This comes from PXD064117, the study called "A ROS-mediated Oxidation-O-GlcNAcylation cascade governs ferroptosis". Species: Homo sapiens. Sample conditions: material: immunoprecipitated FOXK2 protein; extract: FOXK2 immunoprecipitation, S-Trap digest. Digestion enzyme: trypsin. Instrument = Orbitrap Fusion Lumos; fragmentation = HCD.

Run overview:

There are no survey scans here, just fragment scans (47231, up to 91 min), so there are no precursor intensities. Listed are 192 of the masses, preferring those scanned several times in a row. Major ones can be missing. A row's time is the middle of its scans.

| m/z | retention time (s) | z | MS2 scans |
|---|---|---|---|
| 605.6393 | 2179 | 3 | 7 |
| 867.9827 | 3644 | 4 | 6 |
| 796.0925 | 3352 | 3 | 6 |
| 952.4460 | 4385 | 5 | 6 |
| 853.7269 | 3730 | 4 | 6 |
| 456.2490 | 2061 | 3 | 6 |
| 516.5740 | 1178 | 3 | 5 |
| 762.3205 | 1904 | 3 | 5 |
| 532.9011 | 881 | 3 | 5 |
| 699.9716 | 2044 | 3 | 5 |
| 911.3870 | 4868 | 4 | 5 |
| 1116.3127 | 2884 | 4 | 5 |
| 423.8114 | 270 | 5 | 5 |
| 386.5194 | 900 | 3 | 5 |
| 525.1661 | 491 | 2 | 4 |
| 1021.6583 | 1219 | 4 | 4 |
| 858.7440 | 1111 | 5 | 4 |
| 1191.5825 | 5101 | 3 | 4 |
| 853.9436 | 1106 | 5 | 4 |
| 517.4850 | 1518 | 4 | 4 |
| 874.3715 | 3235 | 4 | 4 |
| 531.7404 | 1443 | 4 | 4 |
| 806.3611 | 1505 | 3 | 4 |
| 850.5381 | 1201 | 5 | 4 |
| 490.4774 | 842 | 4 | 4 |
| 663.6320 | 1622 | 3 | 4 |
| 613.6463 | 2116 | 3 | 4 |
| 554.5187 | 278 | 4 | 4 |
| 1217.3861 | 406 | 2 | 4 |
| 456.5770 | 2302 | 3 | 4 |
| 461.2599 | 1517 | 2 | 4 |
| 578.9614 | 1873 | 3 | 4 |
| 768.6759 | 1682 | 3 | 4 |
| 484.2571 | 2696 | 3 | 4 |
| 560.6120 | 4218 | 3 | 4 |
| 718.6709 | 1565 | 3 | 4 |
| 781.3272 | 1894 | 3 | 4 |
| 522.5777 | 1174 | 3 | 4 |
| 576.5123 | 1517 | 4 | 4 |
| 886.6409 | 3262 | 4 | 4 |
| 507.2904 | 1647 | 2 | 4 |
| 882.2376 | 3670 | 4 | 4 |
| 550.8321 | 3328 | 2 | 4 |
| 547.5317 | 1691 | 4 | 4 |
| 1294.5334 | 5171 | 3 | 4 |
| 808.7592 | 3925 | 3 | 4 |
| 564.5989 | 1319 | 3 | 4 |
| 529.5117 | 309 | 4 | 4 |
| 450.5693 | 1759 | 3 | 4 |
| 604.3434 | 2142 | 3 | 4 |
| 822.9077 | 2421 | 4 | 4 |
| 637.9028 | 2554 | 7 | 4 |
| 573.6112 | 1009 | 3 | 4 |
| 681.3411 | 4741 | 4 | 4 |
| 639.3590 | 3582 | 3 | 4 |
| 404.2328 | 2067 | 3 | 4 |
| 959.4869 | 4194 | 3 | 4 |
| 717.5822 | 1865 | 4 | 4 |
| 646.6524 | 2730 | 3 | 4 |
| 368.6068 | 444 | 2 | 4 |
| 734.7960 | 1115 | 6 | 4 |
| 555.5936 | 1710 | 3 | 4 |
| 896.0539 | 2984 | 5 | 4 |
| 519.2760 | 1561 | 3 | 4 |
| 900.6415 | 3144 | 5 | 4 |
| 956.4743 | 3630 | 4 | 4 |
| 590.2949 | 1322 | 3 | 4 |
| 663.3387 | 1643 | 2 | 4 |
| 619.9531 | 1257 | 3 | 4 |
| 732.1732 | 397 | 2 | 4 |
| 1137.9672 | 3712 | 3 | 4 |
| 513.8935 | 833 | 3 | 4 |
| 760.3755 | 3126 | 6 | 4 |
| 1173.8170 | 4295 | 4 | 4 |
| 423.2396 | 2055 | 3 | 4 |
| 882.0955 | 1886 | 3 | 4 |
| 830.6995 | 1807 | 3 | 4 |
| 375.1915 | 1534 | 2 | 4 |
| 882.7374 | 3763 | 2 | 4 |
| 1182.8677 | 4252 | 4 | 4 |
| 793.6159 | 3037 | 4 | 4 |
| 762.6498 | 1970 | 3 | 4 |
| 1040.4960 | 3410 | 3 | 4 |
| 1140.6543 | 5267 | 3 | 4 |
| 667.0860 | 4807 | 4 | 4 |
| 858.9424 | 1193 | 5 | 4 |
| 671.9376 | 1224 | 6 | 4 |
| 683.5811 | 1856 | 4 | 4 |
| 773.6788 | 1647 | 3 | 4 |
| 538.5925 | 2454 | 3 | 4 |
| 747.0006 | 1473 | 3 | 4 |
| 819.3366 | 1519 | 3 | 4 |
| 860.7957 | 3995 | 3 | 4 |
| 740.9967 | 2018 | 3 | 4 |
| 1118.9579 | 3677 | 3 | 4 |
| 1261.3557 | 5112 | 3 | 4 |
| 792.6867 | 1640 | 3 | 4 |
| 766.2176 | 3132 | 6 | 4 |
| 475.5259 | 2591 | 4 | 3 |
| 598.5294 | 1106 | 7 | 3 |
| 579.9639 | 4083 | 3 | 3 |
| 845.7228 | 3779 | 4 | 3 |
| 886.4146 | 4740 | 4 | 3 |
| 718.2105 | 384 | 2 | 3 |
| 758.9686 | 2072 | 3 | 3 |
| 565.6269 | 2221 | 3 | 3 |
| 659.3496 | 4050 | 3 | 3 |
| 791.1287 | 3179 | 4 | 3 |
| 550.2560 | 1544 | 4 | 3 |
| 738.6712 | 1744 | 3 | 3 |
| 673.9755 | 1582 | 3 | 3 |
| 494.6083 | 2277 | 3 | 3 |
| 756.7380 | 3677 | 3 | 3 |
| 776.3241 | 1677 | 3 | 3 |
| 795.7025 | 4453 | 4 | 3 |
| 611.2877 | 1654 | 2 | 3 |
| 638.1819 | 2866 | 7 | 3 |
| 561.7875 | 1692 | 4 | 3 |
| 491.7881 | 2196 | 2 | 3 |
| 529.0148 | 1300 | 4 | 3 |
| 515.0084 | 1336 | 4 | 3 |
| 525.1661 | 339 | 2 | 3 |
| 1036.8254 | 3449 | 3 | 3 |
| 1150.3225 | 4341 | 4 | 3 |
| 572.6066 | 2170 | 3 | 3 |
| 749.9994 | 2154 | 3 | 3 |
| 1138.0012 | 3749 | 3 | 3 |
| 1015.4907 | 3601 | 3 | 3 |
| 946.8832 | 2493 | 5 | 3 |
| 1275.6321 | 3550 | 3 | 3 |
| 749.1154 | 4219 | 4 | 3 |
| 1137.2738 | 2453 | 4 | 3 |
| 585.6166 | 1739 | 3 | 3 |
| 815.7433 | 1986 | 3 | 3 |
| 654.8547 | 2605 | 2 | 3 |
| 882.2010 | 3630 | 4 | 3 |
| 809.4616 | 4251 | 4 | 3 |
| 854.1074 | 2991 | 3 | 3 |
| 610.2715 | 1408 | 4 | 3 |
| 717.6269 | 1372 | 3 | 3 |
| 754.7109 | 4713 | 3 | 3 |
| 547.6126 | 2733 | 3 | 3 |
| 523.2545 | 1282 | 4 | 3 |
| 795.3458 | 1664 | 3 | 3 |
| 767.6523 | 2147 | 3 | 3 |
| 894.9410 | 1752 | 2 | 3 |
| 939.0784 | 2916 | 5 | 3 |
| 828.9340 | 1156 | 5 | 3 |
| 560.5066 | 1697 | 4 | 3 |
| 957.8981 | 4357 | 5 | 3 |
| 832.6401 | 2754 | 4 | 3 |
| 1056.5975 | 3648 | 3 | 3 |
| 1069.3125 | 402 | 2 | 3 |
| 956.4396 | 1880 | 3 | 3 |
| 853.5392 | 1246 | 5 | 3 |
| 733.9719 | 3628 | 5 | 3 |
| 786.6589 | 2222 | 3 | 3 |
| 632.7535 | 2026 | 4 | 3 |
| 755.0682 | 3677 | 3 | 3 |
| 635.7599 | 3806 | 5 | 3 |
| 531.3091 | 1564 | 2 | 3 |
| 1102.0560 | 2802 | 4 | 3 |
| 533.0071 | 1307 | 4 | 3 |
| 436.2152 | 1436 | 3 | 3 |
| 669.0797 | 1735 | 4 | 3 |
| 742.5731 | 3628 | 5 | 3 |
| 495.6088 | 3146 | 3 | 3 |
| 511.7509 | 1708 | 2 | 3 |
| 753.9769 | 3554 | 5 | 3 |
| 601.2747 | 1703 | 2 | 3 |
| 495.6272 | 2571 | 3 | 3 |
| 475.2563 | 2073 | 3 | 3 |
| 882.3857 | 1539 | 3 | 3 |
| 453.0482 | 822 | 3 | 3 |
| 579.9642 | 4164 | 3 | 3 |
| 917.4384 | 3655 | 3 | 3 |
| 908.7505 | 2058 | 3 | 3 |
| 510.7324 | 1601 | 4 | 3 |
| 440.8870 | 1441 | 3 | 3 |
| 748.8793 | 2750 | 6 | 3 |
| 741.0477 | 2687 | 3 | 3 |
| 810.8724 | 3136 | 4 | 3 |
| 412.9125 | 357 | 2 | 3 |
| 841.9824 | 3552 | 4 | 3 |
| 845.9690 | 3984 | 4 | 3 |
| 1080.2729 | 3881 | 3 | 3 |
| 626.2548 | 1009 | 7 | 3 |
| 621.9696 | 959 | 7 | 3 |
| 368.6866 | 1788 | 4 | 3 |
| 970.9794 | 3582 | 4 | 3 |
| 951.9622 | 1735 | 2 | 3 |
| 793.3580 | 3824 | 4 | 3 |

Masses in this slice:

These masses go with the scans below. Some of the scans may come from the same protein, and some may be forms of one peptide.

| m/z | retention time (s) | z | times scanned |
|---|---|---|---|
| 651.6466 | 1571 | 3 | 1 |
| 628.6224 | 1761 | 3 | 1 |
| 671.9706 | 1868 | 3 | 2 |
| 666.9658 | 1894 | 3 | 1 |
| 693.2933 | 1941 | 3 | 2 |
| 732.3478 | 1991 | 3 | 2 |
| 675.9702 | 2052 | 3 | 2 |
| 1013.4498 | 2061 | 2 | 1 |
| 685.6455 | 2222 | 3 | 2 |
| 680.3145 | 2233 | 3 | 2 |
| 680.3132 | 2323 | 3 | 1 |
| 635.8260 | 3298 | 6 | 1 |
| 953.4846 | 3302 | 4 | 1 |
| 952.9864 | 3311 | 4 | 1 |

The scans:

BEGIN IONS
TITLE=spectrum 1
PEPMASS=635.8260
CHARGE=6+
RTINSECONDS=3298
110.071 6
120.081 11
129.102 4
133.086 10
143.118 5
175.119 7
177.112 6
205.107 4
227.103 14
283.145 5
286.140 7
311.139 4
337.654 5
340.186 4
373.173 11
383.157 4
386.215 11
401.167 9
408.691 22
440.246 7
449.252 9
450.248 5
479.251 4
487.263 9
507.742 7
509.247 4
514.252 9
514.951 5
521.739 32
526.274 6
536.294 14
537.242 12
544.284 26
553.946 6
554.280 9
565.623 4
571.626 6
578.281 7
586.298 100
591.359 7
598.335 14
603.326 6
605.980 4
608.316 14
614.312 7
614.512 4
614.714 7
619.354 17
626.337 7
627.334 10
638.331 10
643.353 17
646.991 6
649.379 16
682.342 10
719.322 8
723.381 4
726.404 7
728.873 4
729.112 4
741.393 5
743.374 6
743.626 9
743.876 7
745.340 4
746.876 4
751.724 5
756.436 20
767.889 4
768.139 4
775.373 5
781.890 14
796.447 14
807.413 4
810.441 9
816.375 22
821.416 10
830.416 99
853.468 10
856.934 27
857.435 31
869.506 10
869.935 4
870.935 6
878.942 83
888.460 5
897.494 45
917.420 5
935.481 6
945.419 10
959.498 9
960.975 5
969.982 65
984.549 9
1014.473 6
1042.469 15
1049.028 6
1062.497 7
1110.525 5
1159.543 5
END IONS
Shortlist:
1. RHLEIFTPPGGGGHGGAAPELPPAQPRPDAGGDFYLR isolated at M+2	90%
Assignments: {"586.30": "y16 3+", "830.42": "y15 2+", "878.94": "y16 2+", "969.98": "b20 2+", "897.49": "b7", "857.44": "b18 2+ isotope", "856.93": "b18 2+", "649.38": "b5", "796.45": "b6", "536.29": "b4", "598.34": "y4", "227.10": "int. PE", "781.89": "y14 2+", "120.08": "imm F", "821.42": "b17 2+", "682.34": "y12 2+", "554.28": "y15 3+ isotope", "449.25": "b7 2+", "440.25": "b7-H2O 2+", "175.12": "y1", "603.33": "b11 2+", "935.48": "y17 2+", "646.99": "b20 3+", "571.63": "b18 3+", "553.95": "y15 3+", "110.07": "imm H", "1110.53": "y10", "960.98": "b20-H2O 2+", "283.15": "int. FY-CO", "340.19": "int. PEL", "728.87": "b14 2+", "311.14": "int. FY", "869.94": "y16-H2O 2+"}

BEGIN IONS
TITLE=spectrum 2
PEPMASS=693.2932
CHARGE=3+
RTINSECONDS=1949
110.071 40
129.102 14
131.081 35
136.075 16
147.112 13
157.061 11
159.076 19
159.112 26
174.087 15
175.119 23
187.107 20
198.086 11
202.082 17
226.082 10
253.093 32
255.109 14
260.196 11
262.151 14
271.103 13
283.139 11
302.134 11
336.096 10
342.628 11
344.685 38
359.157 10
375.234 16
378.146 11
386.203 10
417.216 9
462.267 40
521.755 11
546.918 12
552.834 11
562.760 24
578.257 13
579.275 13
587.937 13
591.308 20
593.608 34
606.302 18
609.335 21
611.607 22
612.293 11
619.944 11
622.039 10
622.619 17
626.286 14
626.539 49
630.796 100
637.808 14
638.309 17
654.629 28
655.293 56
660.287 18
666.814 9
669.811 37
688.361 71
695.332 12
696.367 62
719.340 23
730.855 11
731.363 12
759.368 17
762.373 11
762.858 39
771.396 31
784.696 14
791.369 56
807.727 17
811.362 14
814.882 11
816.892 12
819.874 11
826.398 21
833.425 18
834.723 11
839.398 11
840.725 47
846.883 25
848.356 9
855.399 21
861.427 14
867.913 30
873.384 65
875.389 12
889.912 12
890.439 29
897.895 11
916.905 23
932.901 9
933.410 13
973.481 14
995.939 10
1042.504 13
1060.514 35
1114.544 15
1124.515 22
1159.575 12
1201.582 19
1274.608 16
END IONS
Shortlist:
1. NSS[+79.9663]QGSVDVSM[+15.9949]GHSSFISR	90%
2. NS[+79.9663]SQGSVDVSM[+15.9949]GHSSFISR	5%
Assignments under the best match: {"696.37": "y6", "791.37": "y15 2+", "110.07": "imm H", "762.86": "y14 2+", "669.81": "y12 2+", "1060.51": "y10-CH4SO", "890.44": "y8", "846.88": "y16-NH3 2+", "562.76": "y10 2+", "719.34": "y13 2+", "175.12": "y1", "1124.52": "y10", "609.34": "y5", "855.40": "y16 2+", "833.43": "y7", "759.37": "y15-CH4SO 2+", "638.31": "y12-CH4SO 2+ isotope", "202.08": "b2", "1274.61": "y12-CH4SO", "375.23": "y3", "174.09": "a2", "637.81": "y12-CH4SO 2+", "973.48": "y9-CH4SO", "262.15": "y2", "271.10": "b3-H3PO4", "731.36": "y14-CH4SO 2+ isotope", "889.91": "y17-H3PO4 2+", "730.86": "y14-CH4SO 2+", "612.29": "y11 2+", "302.13": "int. SVD", "359.16": "int. GSVD", "417.22": "y7 2+"}

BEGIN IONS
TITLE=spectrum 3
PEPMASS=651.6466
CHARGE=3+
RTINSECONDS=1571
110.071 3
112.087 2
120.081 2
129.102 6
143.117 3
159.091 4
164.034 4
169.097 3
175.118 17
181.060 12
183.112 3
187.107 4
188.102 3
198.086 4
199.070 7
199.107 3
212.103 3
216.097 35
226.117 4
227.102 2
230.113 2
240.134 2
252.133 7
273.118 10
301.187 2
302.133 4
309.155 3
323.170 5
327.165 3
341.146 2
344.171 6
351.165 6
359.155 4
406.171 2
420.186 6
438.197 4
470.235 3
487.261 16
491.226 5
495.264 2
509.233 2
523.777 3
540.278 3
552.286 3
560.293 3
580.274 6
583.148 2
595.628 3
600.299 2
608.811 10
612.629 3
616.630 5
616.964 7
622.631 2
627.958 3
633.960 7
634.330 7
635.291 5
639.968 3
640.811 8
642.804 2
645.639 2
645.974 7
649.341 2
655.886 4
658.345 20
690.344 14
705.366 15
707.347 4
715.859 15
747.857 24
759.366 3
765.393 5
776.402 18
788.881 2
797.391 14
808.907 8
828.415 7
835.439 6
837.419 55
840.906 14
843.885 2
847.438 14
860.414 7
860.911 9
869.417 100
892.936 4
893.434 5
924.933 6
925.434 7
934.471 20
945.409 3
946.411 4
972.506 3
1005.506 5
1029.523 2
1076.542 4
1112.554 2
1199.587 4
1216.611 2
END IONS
Shortlist:
1. SQGSVDVSM[+15.9949]GHSSFISRR	99%
Assignments: {"869.42": "y16 2+", "837.42": "y16-CH4SO 2+", "216.10": "b2", "747.86": "y13 2+", "658.35": "y12-CH4SO 2+", "175.12": "y1", "715.86": "y13-CH4SO 2+", "690.34": "y12 2+", "797.39": "y14 2+", "840.91": "y15 2+", "273.12": "b3", "608.81": "y11-CH4SO 2+", "860.91": "y16-NH3 2+", "640.81": "y11 2+", "808.91": "y15-CH4SO 2+", "925.43": "y17-NH3 2+ isotope", "860.41": "y16-H2O 2+", "199.07": "b2-NH3", "645.97": "p-NH3 3+", "835.44": "y7-NH3", "924.93": "y17-NH3 2+", "765.39": "y14-CH4SO 2+", "198.09": "b2-H2O", "187.11": "int. SV", "302.13": "int. SVD", "359.16": "int. GSVD", "110.07": "imm H", "188.10": "a2", "523.78": "y9 2+", "972.51": "y8-NH3", "169.10": "int. SV-H2O", "495.26": "y8 2+", "788.88": "y14-NH3 2+", "1029.52": "y9-NH3", "622.63": "y17 3+", "112.09": "imm R-NH3", "120.08": "imm F", "645.64": "p-H2O 3+", "1216.61": "y11-CH4SO"}

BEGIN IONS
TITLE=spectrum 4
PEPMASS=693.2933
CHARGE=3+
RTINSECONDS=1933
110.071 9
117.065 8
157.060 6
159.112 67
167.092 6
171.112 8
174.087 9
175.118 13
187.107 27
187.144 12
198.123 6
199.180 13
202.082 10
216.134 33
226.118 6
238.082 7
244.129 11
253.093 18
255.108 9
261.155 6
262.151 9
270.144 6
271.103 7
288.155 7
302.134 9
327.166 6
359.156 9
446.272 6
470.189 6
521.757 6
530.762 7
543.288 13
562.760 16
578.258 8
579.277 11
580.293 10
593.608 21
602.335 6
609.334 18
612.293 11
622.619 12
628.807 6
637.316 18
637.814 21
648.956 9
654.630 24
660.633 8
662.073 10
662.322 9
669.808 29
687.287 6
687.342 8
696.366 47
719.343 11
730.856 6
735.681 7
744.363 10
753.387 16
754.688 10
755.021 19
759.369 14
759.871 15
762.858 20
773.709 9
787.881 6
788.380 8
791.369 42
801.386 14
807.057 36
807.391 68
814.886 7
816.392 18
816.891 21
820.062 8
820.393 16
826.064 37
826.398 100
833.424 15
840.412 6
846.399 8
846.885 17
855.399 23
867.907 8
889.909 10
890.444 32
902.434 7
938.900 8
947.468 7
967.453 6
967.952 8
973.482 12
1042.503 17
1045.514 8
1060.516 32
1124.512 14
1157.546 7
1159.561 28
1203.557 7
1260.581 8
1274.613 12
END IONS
Same precursor as scan 2 and at about the same time. The peaks in common include scan 2's y10, y10 2+, y11 2+, y12 2+, y13 2+, y14 2+, y15 2+ and y16 2+.
Shortlist:
1. NSS[+79.9663]QGSVDVSM[+15.9949]GHSSFISR	95%
Assignments: {"696.37": "y6", "791.37": "y15 2+", "1060.52": "y10-CH4SO", "890.44": "y8", "669.81": "y12 2+", "855.40": "y16 2+", "762.86": "y14 2+", "816.39": "y7-NH3", "609.33": "y5", "846.89": "y16-NH3 2+", "562.76": "y10 2+", "833.42": "y7", "759.87": "y15-CH4SO 2+ isotope", "1124.51": "y10", "759.37": "y15-CH4SO 2+", "175.12": "y1", "1274.61": "y12-CH4SO", "973.48": "y9-CH4SO", "612.29": "y11 2+", "244.13": "int. GSV", "719.34": "y13 2+", "889.91": "y17-H3PO4 2+", "202.08": "b2", "580.29": "y11-CH4SO 2+", "110.07": "imm H", "302.13": "int. SVD", "359.16": "int. GSVD", "262.15": "y2", "174.09": "a2", "846.40": "y16-H2O 2+", "687.34": "y13-CH4SO 2+", "660.63": "p-H3PO4 3+", "938.90": "y17 2+", "530.76": "y10-CH4SO 2+", "271.10": "b3-H3PO4", "730.86": "y14-CH4SO 2+", "226.12": "int. GSV-H2O", "687.29": "p-H2O 3+"}

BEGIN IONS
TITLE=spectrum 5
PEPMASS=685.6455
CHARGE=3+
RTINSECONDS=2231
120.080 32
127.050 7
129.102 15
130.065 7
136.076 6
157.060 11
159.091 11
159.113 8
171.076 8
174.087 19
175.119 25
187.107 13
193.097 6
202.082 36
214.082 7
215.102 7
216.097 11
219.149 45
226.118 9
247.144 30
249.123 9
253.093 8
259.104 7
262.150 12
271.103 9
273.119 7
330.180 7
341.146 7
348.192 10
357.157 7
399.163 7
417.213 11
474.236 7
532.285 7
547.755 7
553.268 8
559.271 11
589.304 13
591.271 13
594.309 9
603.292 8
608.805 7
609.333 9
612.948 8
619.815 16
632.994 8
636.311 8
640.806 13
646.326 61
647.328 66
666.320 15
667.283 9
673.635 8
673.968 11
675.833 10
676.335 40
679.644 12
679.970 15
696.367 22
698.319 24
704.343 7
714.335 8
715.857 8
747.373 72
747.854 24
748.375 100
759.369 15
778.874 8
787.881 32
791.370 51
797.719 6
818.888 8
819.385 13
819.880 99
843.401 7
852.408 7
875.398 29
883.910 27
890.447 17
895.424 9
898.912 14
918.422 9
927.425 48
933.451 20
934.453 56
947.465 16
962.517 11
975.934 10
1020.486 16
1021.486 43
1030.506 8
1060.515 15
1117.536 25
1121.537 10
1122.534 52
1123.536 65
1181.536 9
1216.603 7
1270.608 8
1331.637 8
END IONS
Relative to scan 2, this peptide measures about 22.94 Da lighter. Recurring here: that scan's b2, y1, y2, y5 and y6.
Shortlist:
1. NSSQGSVDVSM[+15.9949]GH[+57.0215]SSFISR	75%
2. none of these	25%
Assignments: {"819.88": "y15 2+", "791.37": "y14 2+", "927.43": "y17 2+", "202.08": "b2", "120.08": "imm F", "787.88": "y15-CH4SO 2+", "875.40": "y16-NH3 2+", "883.91": "y16 2+", "1117.54": "y10-CH4SO", "175.12": "y1", "747.85": "y13 2+", "698.32": "y12 2+", "696.37": "y6", "174.09": "a2", "890.45": "y7", "947.47": "y8", "759.37": "y14-CH4SO 2+", "666.32": "y12-CH4SO 2+", "679.97": "p-NH3 3+", "640.81": "y11 2+", "591.27": "y10 2+", "262.15": "y2", "679.64": "p-H2O 3+", "559.27": "y10-CH4SO 2+", "348.19": "int. SFI", "1181.54": "y10", "918.42": "y17-H2O 2+", "609.33": "y5", "271.10": "b3-H2O", "895.42": "y17-CH4SO 2+", "715.86": "y13-CH4SO 2+", "1331.64": "y12-CH4SO", "1030.51": "y9-CH4SO", "1216.60": "y11-CH4SO", "608.81": "y11-CH4SO 2+", "330.18": "int. SFI-H2O", "547.76": "y9 2+", "474.24": "y8 2+", "273.12": "int. SQG", "399.16": "b4-H2O"}

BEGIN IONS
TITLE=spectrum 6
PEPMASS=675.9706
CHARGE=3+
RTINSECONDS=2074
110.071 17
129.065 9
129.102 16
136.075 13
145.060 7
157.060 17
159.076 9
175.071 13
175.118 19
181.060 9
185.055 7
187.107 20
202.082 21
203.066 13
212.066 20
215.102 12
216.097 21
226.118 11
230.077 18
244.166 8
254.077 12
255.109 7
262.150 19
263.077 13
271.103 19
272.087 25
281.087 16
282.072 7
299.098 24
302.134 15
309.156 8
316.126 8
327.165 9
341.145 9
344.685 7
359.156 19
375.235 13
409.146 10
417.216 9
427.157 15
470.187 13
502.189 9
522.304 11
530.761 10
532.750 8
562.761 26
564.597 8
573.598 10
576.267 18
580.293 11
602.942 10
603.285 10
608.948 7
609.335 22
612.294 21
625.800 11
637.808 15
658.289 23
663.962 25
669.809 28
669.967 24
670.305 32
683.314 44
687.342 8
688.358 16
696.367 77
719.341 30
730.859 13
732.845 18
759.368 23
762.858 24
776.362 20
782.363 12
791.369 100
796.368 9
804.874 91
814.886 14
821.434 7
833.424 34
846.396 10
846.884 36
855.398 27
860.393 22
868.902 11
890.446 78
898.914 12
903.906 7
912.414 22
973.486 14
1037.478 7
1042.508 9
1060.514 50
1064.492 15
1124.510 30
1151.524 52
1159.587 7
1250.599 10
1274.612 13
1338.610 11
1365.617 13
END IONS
Relative to scan 2, this peptide measures about 51.97 Da lighter. Shared peaks include that scan's y10, y10 2+, y11 2+, y12 2+, y13 2+, y14 2+, y15 2+ and y16 2+.
Shortlist:
1. [+27.9949]-NSSQGSVDVSM[+15.9949]GHSSFISR	85%
2. none of these	15%
Assignments: {"791.37": "y15 2+", "890.45": "y8", "696.37": "y6", "1060.51": "y10-CH4SO", "846.88": "y16-NH3 2+", "833.42": "y7", "670.31": "p-H2O 3+ isotope", "1124.51": "y10", "719.34": "y13 2+", "669.81": "y12 2+", "855.40": "y16 2+", "562.76": "y10 2+", "299.10": "b3-H2O", "762.86": "y14 2+", "669.97": "p-H2O 3+", "759.37": "y15-CH4SO 2+", "609.34": "y5", "202.08": "a2", "612.29": "y11 2+", "216.10": "int. SQ", "212.07": "b2-H2O", "187.11": "int. SV", "262.15": "y2", "175.12": "y1", "359.16": "int. GSVD", "230.08": "b2", "110.07": "imm H", "157.06": "int. SS-H2O", "637.81": "y12-CH4SO 2+", "302.13": "int. SVD", "427.16": "b4-H2O", "973.49": "y9-CH4SO", "1274.61": "y12-CH4SO", "730.86": "y14-CH4SO 2+", "175.07": "int. SS", "375.24": "y3", "215.10": "int. VD", "782.36": "y15-H2O 2+", "898.91": "y17 2+", "522.30": "y4", "1338.61": "y12", "580.29": "y11-CH4SO 2+", "603.29": "y11-H2O 2+", "530.76": "y10-CH4SO 2+", "846.40": "y16-H2O 2+", "502.19": "b5", "417.22": "y7 2+", "687.34": "y13-CH4SO 2+", "145.06": "int. GS", "1037.48": "y9", "1159.59": "y11-CH4SO"}

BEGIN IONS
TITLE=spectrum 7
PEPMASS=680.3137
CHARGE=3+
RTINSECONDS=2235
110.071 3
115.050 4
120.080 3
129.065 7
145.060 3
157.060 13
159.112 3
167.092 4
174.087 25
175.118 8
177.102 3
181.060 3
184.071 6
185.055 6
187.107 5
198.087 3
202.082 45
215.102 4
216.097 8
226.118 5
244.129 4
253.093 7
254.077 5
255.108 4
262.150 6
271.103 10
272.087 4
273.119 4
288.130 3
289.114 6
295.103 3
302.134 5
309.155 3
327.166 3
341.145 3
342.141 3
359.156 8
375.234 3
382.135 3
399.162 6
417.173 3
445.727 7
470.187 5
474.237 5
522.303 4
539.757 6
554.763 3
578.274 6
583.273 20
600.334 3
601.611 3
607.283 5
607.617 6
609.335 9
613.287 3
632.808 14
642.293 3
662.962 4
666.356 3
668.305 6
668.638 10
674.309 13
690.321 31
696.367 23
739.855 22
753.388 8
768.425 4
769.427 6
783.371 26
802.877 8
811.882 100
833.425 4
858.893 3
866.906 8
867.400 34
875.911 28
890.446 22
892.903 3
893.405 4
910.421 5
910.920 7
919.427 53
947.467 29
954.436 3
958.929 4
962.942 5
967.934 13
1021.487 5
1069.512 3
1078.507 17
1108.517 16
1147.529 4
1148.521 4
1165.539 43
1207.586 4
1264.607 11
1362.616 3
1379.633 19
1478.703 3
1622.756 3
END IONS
Against scan 6, this peptide measures about 13.03 Da heavier. Shared peaks include scan 6's y1, y2, y3, y4, y5 and y6.
Shortlist:
1. NSSQGSVDVSMGH[+57.0215]SSFISR	75%
2. none of these	25%
Assignments: {"811.88": "y15 2+", "919.43": "y17 2+", "202.08": "b2", "1165.54": "y10", "867.40": "y16-NH3 2+", "690.32": "y12 2+", "947.47": "y8", "875.91": "y16 2+", "783.37": "y14 2+", "174.09": "a2", "696.37": "y6", "739.86": "y13 2+", "890.45": "y7", "583.27": "y10 2+", "1379.63": "y12", "1078.51": "y9", "632.81": "y11 2+", "674.31": "p-H2O 3+", "1264.61": "y11", "271.10": "b3-H2O", "609.34": "y5", "216.10": "int. SQ", "866.91": "y16-H2O 2+", "359.16": "int. GSVD", "802.88": "y15-H2O 2+", "175.12": "y1", "910.92": "y17-NH3 2+", "445.73": "y7 2+", "184.07": "b2-H2O", "185.06": "b2-NH3", "539.76": "y9 2+", "262.15": "y2", "399.16": "b4-H2O", "289.11": "b3", "187.11": "int. SV", "962.94": "y18 2+", "302.13": "int. SVD", "910.42": "y17-H2O 2+", "474.24": "y8 2+", "226.12": "int. GSV-H2O", "1148.52": "y10-NH3", "522.30": "y4", "255.11": "int. SQG-H2O", "273.12": "int. SQG", "1147.53": "y10-H2O", "244.13": "int. GSV", "272.09": "b3-NH3", "215.10": "int. VD", "613.29": "y17 3+", "159.11": "int. SV-CO", "110.07": "imm H", "375.23": "y3", "120.08": "imm F", "1478.70": "y13", "1622.76": "y15", "417.17": "b4", "954.44": "y18-NH3 2+", "1362.62": "y12-NH3", "145.06": "int. GS", "642.29": "y18 3+", "198.09": "int. SQ-H2O"}

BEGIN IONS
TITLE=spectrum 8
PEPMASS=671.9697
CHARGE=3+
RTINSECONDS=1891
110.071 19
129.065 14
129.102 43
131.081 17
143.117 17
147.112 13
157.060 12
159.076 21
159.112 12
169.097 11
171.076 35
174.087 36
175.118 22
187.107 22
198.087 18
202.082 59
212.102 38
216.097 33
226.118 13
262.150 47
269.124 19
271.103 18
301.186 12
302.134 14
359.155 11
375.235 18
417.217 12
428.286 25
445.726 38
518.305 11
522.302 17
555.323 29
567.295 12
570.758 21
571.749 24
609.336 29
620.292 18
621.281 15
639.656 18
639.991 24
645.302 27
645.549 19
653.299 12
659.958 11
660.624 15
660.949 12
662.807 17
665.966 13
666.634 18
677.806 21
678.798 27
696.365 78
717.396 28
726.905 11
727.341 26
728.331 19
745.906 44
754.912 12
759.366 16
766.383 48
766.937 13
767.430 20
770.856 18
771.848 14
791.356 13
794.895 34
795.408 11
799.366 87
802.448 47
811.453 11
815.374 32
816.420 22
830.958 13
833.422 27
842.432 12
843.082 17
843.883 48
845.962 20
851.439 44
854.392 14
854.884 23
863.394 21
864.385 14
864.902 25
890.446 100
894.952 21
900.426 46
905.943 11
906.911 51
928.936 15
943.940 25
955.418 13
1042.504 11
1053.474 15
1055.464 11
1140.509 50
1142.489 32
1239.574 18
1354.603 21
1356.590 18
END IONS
Compared with scan 6, this peptide measures about 12.00 Da lighter. Recurring here: scan 6's y2, y3, y4, y5, y6, y7, y7 2+ and y8.
Shortlist:
1. NSSQGSVDVSM[+31.9898]GHSSFISR	90%
Assignments: {"890.45": "y8", "799.37": "y15 2+", "696.37": "y6", "202.08": "b2", "906.91": "y17 2+", "1140.51": "y10", "262.15": "y2", "445.73": "y8 2+", "174.09": "a2", "609.34": "y5", "833.42": "y7", "727.34": "y13 2+", "854.88": "y16-NH3 2+", "175.12": "y1", "1354.60": "y12", "570.76": "y10 2+", "863.39": "y16 2+", "677.81": "y12 2+", "110.07": "imm H", "375.24": "y3", "271.10": "b3-H2O", "770.86": "y14 2+", "620.29": "y11 2+", "1239.57": "y11", "522.30": "y4", "1053.47": "y9", "854.39": "y16-H2O 2+", "302.13": "int. SVD", "665.97": "p-H2O 3+", "417.22": "y7 2+", "359.16": "int. GSVD"}

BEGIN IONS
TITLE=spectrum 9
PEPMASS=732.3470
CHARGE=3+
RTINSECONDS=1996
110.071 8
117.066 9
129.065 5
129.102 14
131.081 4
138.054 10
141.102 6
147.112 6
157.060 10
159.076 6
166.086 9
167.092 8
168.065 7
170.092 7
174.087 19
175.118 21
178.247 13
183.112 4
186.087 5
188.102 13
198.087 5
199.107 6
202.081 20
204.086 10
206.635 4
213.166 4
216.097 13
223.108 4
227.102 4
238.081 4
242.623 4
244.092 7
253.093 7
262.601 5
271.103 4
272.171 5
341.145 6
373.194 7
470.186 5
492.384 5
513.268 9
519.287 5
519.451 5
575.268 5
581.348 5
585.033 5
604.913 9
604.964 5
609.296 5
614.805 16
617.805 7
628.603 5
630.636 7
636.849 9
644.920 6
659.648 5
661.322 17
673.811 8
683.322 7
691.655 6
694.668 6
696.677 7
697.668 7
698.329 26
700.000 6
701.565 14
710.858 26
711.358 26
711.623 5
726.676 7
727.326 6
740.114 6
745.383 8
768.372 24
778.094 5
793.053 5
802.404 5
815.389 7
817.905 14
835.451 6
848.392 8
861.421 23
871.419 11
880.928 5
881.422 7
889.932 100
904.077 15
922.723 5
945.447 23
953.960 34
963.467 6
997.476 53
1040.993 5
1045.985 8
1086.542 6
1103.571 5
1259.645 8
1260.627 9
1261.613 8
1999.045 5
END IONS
Against scan 8, this peptide measures about 181.13 Da heavier. Recurring here: scan 8's b2 and y1. Shifted by that mass, divided by the ion's charge: scan 8's y10 2+ to 661.32 (y11 2+ here), y11 2+ to 710.86 (y12 2+ here), y12 2+ to 768.37 (y13 2+ here), y13 2+ to 817.91 (y14 2+ here), y14 2+ to 861.42 (y15 2+ here).
Shortlist:
1. NSSQGSVDVSMGH[+57.0215]SSFISRR	65%
2. none of these	35%
Assignments: {"889.93": "y16 2+", "997.48": "y18 2+", "953.96": "y17 2+", "711.36": "y12 2+ isotope", "710.86": "y12 2+", "768.37": "y13 2+", "945.45": "y17-NH3 2+", "861.42": "y15 2+", "175.12": "y1", "202.08": "b2", "174.09": "a2", "661.32": "y11 2+", "817.91": "y14 2+", "216.10": "int. SQ", "188.10": "int. SQ-CO", "110.07": "imm H", "726.68": "p-NH3 3+", "881.42": "y16-NH3 2+", "617.81": "y10 2+", "1086.54": "y9-NH3", "1040.99": "y19 2+", "880.93": "y16-H2O 2+", "198.09": "int. SQ-H2O", "186.09": "int. QG", "1103.57": "y9", "609.30": "y10-NH3 2+", "271.10": "b3-H2O"}

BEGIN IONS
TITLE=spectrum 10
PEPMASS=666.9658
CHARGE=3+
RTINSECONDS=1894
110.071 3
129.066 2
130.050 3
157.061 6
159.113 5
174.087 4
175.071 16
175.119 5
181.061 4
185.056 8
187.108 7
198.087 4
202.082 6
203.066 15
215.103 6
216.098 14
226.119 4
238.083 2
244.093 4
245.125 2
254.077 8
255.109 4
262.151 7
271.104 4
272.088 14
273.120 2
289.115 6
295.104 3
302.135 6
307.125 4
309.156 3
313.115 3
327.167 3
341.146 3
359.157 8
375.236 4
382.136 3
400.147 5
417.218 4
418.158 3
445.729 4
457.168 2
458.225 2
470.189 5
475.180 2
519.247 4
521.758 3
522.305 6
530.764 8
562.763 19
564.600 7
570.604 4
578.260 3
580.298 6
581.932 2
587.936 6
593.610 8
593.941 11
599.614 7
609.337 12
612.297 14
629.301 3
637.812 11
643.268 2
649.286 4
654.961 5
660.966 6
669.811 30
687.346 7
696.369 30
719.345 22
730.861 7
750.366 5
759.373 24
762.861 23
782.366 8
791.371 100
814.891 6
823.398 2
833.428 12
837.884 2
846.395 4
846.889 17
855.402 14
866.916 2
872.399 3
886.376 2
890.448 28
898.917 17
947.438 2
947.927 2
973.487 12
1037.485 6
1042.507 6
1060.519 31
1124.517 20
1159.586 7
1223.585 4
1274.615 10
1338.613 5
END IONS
Against scan 6, this peptide measures about 27.01 Da lighter. Shared peaks include that scan's y11 2+, y12, y12 2+, y13 2+, y14 2+, y15 2+, y16 2+ and y17 2+. Shifted by that mass: that scan's b2 to 203.07, b5 to 475.18.
Shortlist:
1. N[+0.9840]SSQGSVDVSM[+15.9949]GHSSFISR	98%
Assignments: {"791.37": "y15 2+", "1060.52": "y10-CH4SO", "669.81": "y12 2+", "696.37": "y6", "890.45": "y8", "759.37": "y15-CH4SO 2+", "762.86": "y14 2+", "719.35": "y13 2+", "1124.52": "y10", "562.76": "y10 2+", "898.92": "y17 2+", "846.89": "y16-NH3 2+", "175.07": "a2", "203.07": "b2", "855.40": "y16 2+", "216.10": "int. SQ", "272.09": "b3-H2O", "612.30": "y11 2+", "609.34": "y5", "833.43": "y7", "973.49": "y9-CH4SO", "637.81": "y12-CH4SO 2+", "1274.62": "y12-CH4SO", "359.16": "int. GSVD", "185.06": "b2-H2O", "530.76": "y10-CH4SO 2+", "782.37": "y15-H2O 2+", "187.11": "int. SV", "1159.59": "y11-CH4SO", "687.35": "y13-CH4SO 2+", "262.15": "y2", "730.86": "y14-CH4SO 2+", "599.61": "y17 3+", "302.14": "int. SVD", "215.10": "int. VD", "580.30": "y11-CH4SO 2+", "660.97": "p-H2O 3+", "1037.49": "y9", "522.31": "y4", "175.12": "y1", "1338.61": "y12", "400.15": "b4-H2O", "159.11": "int. SV-CO", "198.09": "int. SQ-H2O", "519.25": "y9 2+", "375.24": "y3", "846.40": "y16-H2O 2+", "570.60": "y16 3+", "445.73": "y8 2+", "1223.59": "y11", "255.11": "int. SQG-H2O", "417.22": "y7 2+", "110.07": "imm H", "418.16": "b4", "475.18": "b5", "866.92": "y17-CH4SO 2+", "823.40": "y16-CH4SO 2+", "643.27": "b7-H2O", "273.12": "int. SQG", "245.13": "y2-NH3", "457.17": "b5-H2O"}

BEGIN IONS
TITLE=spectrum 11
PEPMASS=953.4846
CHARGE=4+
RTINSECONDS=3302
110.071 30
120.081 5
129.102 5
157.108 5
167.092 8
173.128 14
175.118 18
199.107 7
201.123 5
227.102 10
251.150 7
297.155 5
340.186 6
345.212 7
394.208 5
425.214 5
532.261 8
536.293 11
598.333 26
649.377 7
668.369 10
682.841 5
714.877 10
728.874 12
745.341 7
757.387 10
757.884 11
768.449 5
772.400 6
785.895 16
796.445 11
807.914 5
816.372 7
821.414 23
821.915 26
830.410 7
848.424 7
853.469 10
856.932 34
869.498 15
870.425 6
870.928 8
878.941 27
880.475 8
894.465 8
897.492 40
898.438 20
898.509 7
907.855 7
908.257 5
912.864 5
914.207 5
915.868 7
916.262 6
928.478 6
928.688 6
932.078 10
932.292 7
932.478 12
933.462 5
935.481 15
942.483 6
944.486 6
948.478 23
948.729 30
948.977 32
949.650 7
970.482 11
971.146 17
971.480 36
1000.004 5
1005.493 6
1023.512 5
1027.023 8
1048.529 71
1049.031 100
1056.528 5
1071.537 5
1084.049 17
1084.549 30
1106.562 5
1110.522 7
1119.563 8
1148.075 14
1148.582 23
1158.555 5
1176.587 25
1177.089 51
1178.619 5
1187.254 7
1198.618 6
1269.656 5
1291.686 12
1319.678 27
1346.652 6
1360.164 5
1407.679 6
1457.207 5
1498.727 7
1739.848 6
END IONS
Shortlist:
1. RHLEIFTPPGGGGHGGAAPELPPAQPRPDAGGDFYLR isolated at M+3	99%
Assignments: {"1049.03": "y19 2+ isotope", "1048.53": "y19 2+", "1177.09": "y23 2+ isotope", "897.49": "b7", "971.48": "y30 3+ isotope", "856.93": "b18 2+", "948.98": "p-NH3 4+ 2nd isotope", "948.73": "p-NH3 4+ isotope", "110.07": "imm H", "1084.55": "y20 2+ isotope", "1319.68": "b13", "878.94": "y16 2+", "598.33": "y4", "821.92": "b17 2+ isotope", "1176.59": "y23 2+", "821.41": "b17 2+", "948.48": "p-NH3 4+", "1148.58": "y22 2+ isotope", "898.44": "y8", "175.12": "y1", "971.15": "y30 3+", "1084.05": "y20 2+", "785.90": "b16 2+", "869.50": "a7", "935.48": "y17 2+", "1148.08": "y22 2+", "932.48": "b28 3+", "728.87": "b14 2+", "1291.69": "a13", "796.45": "b6", "536.29": "b4", "757.88": "b15 2+ isotope", "227.10": "int. PE", "757.39": "b15 2+", "1119.56": "y21 2+", "870.93": "y16-NH3 2+ isotope", "251.15": "int. HL", "1110.52": "y10", "649.38": "b5", "830.41": "y15 2+", "199.11": "int. TP", "848.42": "b18-NH3 2+", "340.19": "int. PEL", "1739.85": "y16-NH3", "870.43": "y16-NH3 2+", "1346.65": "y12-NH3", "1407.68": "y29 2+", "1000.00": "y18 2+", "297.16": "int. PAQ", "157.11": "y1-H2O", "768.45": "a6", "394.21": "int. PPAQ", "120.08": "imm F"}

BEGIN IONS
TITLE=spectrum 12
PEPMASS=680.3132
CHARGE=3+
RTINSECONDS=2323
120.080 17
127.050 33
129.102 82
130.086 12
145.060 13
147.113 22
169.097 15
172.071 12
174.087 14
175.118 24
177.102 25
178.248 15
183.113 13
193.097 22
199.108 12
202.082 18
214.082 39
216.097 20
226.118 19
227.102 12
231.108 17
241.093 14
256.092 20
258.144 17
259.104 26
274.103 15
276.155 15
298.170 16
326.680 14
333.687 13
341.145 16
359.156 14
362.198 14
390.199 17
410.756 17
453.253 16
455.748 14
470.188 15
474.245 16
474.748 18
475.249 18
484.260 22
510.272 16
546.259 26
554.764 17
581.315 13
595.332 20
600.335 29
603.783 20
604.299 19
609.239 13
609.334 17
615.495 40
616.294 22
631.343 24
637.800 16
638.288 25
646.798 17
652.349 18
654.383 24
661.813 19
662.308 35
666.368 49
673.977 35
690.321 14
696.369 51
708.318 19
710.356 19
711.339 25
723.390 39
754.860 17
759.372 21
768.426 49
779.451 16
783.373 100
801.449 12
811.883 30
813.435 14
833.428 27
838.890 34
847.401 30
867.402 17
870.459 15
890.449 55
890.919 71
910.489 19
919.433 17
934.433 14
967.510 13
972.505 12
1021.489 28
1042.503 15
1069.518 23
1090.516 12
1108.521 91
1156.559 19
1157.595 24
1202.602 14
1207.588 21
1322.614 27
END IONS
Shortlist: unknown

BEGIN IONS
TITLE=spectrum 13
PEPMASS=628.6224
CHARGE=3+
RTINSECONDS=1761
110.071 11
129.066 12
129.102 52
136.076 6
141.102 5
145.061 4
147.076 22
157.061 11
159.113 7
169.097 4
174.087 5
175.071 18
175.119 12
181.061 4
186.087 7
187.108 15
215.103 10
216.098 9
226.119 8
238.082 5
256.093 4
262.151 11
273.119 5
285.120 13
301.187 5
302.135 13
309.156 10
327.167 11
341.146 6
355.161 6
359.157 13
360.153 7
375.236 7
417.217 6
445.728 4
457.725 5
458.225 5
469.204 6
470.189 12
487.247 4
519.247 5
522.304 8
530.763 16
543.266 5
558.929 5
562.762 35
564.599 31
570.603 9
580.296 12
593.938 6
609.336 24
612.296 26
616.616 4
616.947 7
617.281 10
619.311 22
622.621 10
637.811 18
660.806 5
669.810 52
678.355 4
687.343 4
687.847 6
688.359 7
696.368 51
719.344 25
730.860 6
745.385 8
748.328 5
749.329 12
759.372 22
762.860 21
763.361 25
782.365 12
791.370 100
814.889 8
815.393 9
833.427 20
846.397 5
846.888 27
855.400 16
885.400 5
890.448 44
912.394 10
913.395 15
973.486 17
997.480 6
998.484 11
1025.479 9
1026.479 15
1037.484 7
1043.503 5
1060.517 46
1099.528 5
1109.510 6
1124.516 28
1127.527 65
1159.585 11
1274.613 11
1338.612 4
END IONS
Relative to scan 10, this peptide measures about 115.03 Da lighter. Shared peaks include scan 10's y11 2+, y12, y12 2+, y13 2+, y14 2+, y15 2+, y16 2+ and y16 3+. Moved by the same mass: scan 10's b5 to 360.15 (b4 here).
Shortlist:
1. SSQGSVDVSM[+15.9949]GHSSFISR	99%
Assignments: {"791.37": "y15 2+", "669.81": "y12 2+", "696.37": "y6", "1060.52": "y10-CH4SO", "890.45": "y8", "562.76": "y10 2+", "1124.52": "y10", "846.89": "y16-NH3 2+", "612.30": "y11 2+", "719.34": "y13 2+", "763.36": "y14 2+ isotope", "609.34": "y5", "147.08": "a2", "759.37": "y15-CH4SO 2+", "762.86": "y14 2+", "833.43": "y7", "637.81": "y12-CH4SO 2+", "175.07": "b2", "973.49": "y9-CH4SO", "855.40": "y16 2+", "530.76": "y10-CH4SO 2+", "187.11": "int. SV", "285.12": "b3-H2O", "359.16": "int. GSVD", "302.14": "int. SVD", "782.37": "y15-H2O 2+", "580.30": "y11-CH4SO 2+", "175.12": "y1", "262.15": "y2", "1274.61": "y12-CH4SO", "157.06": "b2-H2O", "1159.59": "y11-CH4SO", "110.07": "imm H", "622.62": "p-H2O 3+", "215.10": "int. VD", "216.10": "int. SQ", "570.60": "y16 3+", "522.30": "y4", "1037.48": "y9", "159.11": "int. SV-CO", "375.24": "y3", "186.09": "int. QG", "360.15": "b4", "417.22": "y7 2+", "730.86": "y14-CH4SO 2+", "687.85": "y13-CH4SO 2+ isotope", "846.40": "y16-H2O 2+", "519.25": "y9 2+", "273.12": "int. SQG", "660.81": "y12-H2O 2+", "487.25": "y9-CH4SO 2+", "169.10": "int. SV-H2O", "445.73": "y8 2+", "687.34": "y13-CH4SO 2+", "145.06": "int. GS", "1338.61": "y12", "678.36": "y6-H2O"}

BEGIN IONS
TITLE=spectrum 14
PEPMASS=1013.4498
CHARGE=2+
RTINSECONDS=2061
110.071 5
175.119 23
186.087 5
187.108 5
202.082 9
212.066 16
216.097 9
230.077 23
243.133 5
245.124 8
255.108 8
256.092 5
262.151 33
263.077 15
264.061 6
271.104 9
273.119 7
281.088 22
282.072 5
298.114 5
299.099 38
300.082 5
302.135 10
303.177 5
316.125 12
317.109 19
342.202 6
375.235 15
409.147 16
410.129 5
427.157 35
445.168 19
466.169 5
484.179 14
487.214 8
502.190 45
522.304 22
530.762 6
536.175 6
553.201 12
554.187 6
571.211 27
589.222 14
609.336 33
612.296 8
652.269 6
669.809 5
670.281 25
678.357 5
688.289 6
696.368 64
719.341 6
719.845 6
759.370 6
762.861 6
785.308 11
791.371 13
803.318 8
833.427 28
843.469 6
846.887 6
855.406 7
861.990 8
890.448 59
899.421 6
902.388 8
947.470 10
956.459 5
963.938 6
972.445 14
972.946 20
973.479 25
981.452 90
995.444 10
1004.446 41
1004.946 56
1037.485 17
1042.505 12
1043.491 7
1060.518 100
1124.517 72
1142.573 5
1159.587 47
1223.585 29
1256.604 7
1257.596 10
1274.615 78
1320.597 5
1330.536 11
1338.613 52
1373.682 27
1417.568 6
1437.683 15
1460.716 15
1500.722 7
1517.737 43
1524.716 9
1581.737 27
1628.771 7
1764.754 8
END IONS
Same neutral mass as scan 6, at another charge and at about the same time. The peaks in common include that scan's y10, y11 2+, y12, y12 2+, y13 2+, y14 2+, y15 2+ and y16 2+.
Shortlist:
1. [+27.9949]-NSSQGSVDVSM[+15.9949]GHSSFISR	90%
Assignments: {"1060.52": "y10-CH4SO", "981.45": "p-CH4SO 2+", "1274.62": "y12-CH4SO", "1124.52": "y10", "696.37": "y6", "890.45": "y8", "1004.95": "p-NH3 2+", "1338.61": "y12", "1159.59": "y11-CH4SO", "502.19": "b5", "1517.74": "y15-CH4SO", "1004.45": "p-H2O 2+", "299.10": "b3-H2O", "427.16": "b4-H2O", "262.15": "y2", "609.34": "y5", "1223.59": "y11", "833.43": "y7", "1373.68": "y13-CH4SO", "571.21": "b6-H2O", "1581.74": "y15", "670.28": "b7-H2O", "230.08": "b2", "175.12": "y1", "522.30": "y4", "445.17": "b4", "317.11": "b3", "1037.49": "y9", "212.07": "b2-H2O", "1437.68": "y13", "1460.72": "y14-CH4SO", "375.24": "y3", "589.22": "b6", "484.18": "b5-H2O", "791.37": "y15 2+", "785.31": "b8-H2O", "1330.54": "b13", "302.14": "int. SVD", "216.10": "int. SQ", "202.08": "a2", "1524.72": "y14", "245.12": "y2-NH3", "1764.75": "b17", "803.32": "b8", "255.11": "int. SQG-H2O", "902.39": "b9", "612.30": "y11 2+", "273.12": "int. SQG", "855.41": "y16 2+", "719.85": "y13 2+ isotope", "759.37": "y15-CH4SO 2+", "688.29": "b7", "846.89": "y16-NH3 2+", "762.86": "y14 2+", "719.34": "y13 2+", "1417.57": "b14", "1320.60": "y12-H2O", "110.07": "imm H", "678.36": "y6-H2O", "186.09": "int. QG", "669.81": "y12 2+", "300.08": "b3-NH3", "187.11": "int. SV"}

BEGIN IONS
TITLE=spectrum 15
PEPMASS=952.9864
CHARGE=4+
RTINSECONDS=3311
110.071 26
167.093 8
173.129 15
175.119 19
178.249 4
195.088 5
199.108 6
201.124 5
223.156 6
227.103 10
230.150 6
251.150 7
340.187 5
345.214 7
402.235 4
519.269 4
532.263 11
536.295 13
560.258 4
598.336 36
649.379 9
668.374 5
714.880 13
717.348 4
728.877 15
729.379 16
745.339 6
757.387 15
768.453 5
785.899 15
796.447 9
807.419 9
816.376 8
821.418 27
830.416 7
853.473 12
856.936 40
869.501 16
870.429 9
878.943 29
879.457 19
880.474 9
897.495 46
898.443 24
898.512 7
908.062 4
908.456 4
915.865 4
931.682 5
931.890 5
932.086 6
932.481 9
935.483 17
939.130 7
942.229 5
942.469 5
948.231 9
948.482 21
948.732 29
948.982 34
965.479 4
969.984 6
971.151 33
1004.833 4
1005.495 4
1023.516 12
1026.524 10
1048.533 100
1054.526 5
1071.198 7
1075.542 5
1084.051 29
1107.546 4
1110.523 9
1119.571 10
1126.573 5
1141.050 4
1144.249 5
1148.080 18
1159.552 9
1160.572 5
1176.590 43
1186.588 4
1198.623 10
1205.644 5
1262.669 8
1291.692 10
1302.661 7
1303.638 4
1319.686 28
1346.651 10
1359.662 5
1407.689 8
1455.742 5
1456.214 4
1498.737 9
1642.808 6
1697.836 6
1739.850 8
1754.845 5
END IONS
Shortlist:
1. RHLEIFTPPGGGGHGGAAPELPPAQPRPDAGGDFYLR isolated at M+1	99%
Assignments: {"1048.53": "y19 2+", "897.50": "b7", "1176.59": "y23 2+", "856.94": "b18 2+", "598.34": "y4", "948.98": "p-NH3 4+ 2nd isotope", "971.15": "y30 3+", "948.73": "p-NH3 4+ isotope", "878.94": "y16 2+", "1084.05": "y20 2+", "1319.69": "b13", "821.42": "b17 2+", "110.07": "imm H", "898.44": "y8", "948.48": "p-NH3 4+", "175.12": "y1", "1148.08": "y22 2+", "935.48": "y17 2+", "869.50": "a7", "729.38": "b14 2+ isotope", "728.88": "b14 2+", "757.39": "b15 2+", "785.90": "b16 2+", "536.30": "b4", "1026.52": "b21 2+", "227.10": "int. PE", "1346.65": "y12-NH3", "1291.69": "a13", "1119.57": "y21 2+", "796.45": "b6", "1110.52": "y10", "870.43": "y16-NH3 2+", "649.38": "b5", "880.47": "b7-NH3", "932.48": "b28 3+", "948.23": "p-H2O 4+", "1739.85": "y16-NH3", "1262.67": "b12", "167.09": "int. GH-CO", "1407.69": "y29 2+", "830.42": "y15 2+", "251.15": "int. HL", "1302.66": "b13-NH3", "199.11": "int. TP", "1642.81": "y15-NH3", "223.16": "int. HL-CO", "969.98": "b20 2+", "1455.74": "b29 2+", "1205.64": "b11", "1075.54": "y20-NH3 2+", "195.09": "int. GH", "768.45": "a6", "340.19": "int. PEL", "1456.21": "y30 2+", "519.27": "b4-NH3", "1004.83": "y31 3+"}

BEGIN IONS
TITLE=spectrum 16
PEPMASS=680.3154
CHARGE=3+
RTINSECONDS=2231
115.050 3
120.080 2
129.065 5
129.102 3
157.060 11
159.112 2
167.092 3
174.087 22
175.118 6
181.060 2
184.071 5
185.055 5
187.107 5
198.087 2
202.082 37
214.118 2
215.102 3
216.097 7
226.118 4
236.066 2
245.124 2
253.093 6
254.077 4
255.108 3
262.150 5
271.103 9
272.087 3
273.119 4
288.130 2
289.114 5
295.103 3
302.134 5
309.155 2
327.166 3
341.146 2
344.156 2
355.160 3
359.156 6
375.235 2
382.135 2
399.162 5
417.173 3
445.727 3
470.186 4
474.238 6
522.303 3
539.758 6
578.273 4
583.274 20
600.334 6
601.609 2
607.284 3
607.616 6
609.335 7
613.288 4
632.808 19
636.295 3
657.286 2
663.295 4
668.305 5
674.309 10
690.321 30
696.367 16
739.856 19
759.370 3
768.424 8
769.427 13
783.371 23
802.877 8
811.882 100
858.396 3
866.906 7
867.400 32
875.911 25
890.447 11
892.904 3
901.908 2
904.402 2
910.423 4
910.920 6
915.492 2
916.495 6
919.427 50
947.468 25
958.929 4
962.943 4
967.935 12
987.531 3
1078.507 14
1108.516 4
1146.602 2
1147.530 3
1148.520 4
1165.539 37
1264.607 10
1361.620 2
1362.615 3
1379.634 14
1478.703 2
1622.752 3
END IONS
Against scan 8, the neutral mass is about 25.04 Da heavier. Recurring here: scan 8's b2, y1, y2, y3, y4, y5 and y6. Shifted by that mass, divided by the ion's charge: scan 8's y9 to 1078.51, y10 to 1165.54, y10 2+ to 583.27, y11 to 1264.61, y11 2+ to 632.81.
Shortlist:
1. NSSQGSVDVSMGH[+57.0215]SSFISR	90%
Assignments: {"811.88": "y15 2+", "919.43": "y17 2+", "202.08": "b2", "1165.54": "y10", "867.40": "y16-NH3 2+", "690.32": "y12 2+", "875.91": "y16 2+", "947.47": "y8", "783.37": "y14 2+", "174.09": "a2", "583.27": "y10 2+", "739.86": "y13 2+", "632.81": "y11 2+", "696.37": "y6", "1379.63": "y12", "1078.51": "y9", "890.45": "y7", "674.31": "p-H2O 3+", "1264.61": "y11", "271.10": "b3-H2O", "802.88": "y15-H2O 2+", "866.91": "y16-H2O 2+", "216.10": "int. SQ", "609.34": "y5", "910.92": "y17-NH3 2+", "474.24": "y8 2+", "175.12": "y1", "359.16": "int. GSVD", "539.76": "y9 2+", "262.15": "y2", "289.11": "b3", "184.07": "b2-H2O", "302.13": "int. SVD", "187.11": "int. SV", "399.16": "b4-H2O", "185.06": "b2-NH3", "273.12": "int. SQG", "910.42": "y17-H2O 2+", "962.94": "y18 2+", "1148.52": "y10-NH3", "613.29": "y17 3+", "1147.53": "y10-H2O", "255.11": "int. SQG-H2O", "215.10": "int. VD", "1622.75": "y15", "272.09": "b3-NH3", "445.73": "y7 2+", "1362.62": "y12-NH3", "417.17": "b4", "522.30": "y4", "375.24": "y3", "120.08": "imm F", "159.11": "int. SV-CO", "245.12": "y2-NH3", "1478.70": "y13", "1361.62": "y12-H2O", "198.09": "int. SQ-H2O"}

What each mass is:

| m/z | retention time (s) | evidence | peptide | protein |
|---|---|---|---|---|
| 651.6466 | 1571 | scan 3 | SQGSVDVSM[+15.9949]GHSSFISRR | FOXK2 |
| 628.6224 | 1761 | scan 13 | SSQGSVDVSM[+15.9949]GHSSFISR | FOXK2 |
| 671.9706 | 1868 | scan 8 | NSSQGSVDVSM[+31.9898]GHSSFISR | FOXK2 |
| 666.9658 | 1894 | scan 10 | N[+0.9840]SSQGSVDVSM[+15.9949]GHSSFISR | FOXK2 |
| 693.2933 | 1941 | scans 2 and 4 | NSS[+79.9663]QGSVDVSM[+15.9949]GHSSFISR | FOXK2 |
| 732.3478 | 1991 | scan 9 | NSSQGSVDVSMGH[+57.0215]SSFISRR (uncertain) | FOXK2, if the peptide is right |
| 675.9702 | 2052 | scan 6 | [+27.9949]-NSSQGSVDVSM[+15.9949]GHSSFISR | FOXK2 |
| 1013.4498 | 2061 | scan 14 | [+27.9949]-NSSQGSVDVSM[+15.9949]GHSSFISR | FOXK2 |
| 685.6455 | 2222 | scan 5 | NSSQGSVDVSM[+15.9949]GH[+57.0215]SSFISR (uncertain) | FOXK2, if the peptide is right |
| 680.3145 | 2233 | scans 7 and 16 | NSSQGSVDVSMGH[+57.0215]SSFISR | FOXK2 |
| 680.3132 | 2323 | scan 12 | no label | - |
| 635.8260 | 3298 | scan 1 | RHLEIFTPPGGGGHGGAAPELPPAQPRPDAGGDFYLR isolated at M+2 | FOXK2 |
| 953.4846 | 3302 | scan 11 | RHLEIFTPPGGGGHGGAAPELPPAQPRPDAGGDFYLR isolated at M+3 | FOXK2 |
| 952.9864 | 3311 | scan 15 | RHLEIFTPPGGGGHGGAAPELPPAQPRPDAGGDFYLR isolated at M+1 | FOXK2 |

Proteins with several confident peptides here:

- Scans 1, 2, 3, 4, 6, 8, 10, 11, 13, 14, 15 and 16: 4 peptides of Forkhead box protein K2 (FOXK2, Q01167). These scans cover residues 59-114 of its 660 residues. Scans 5, 7 and 9 may belong here too.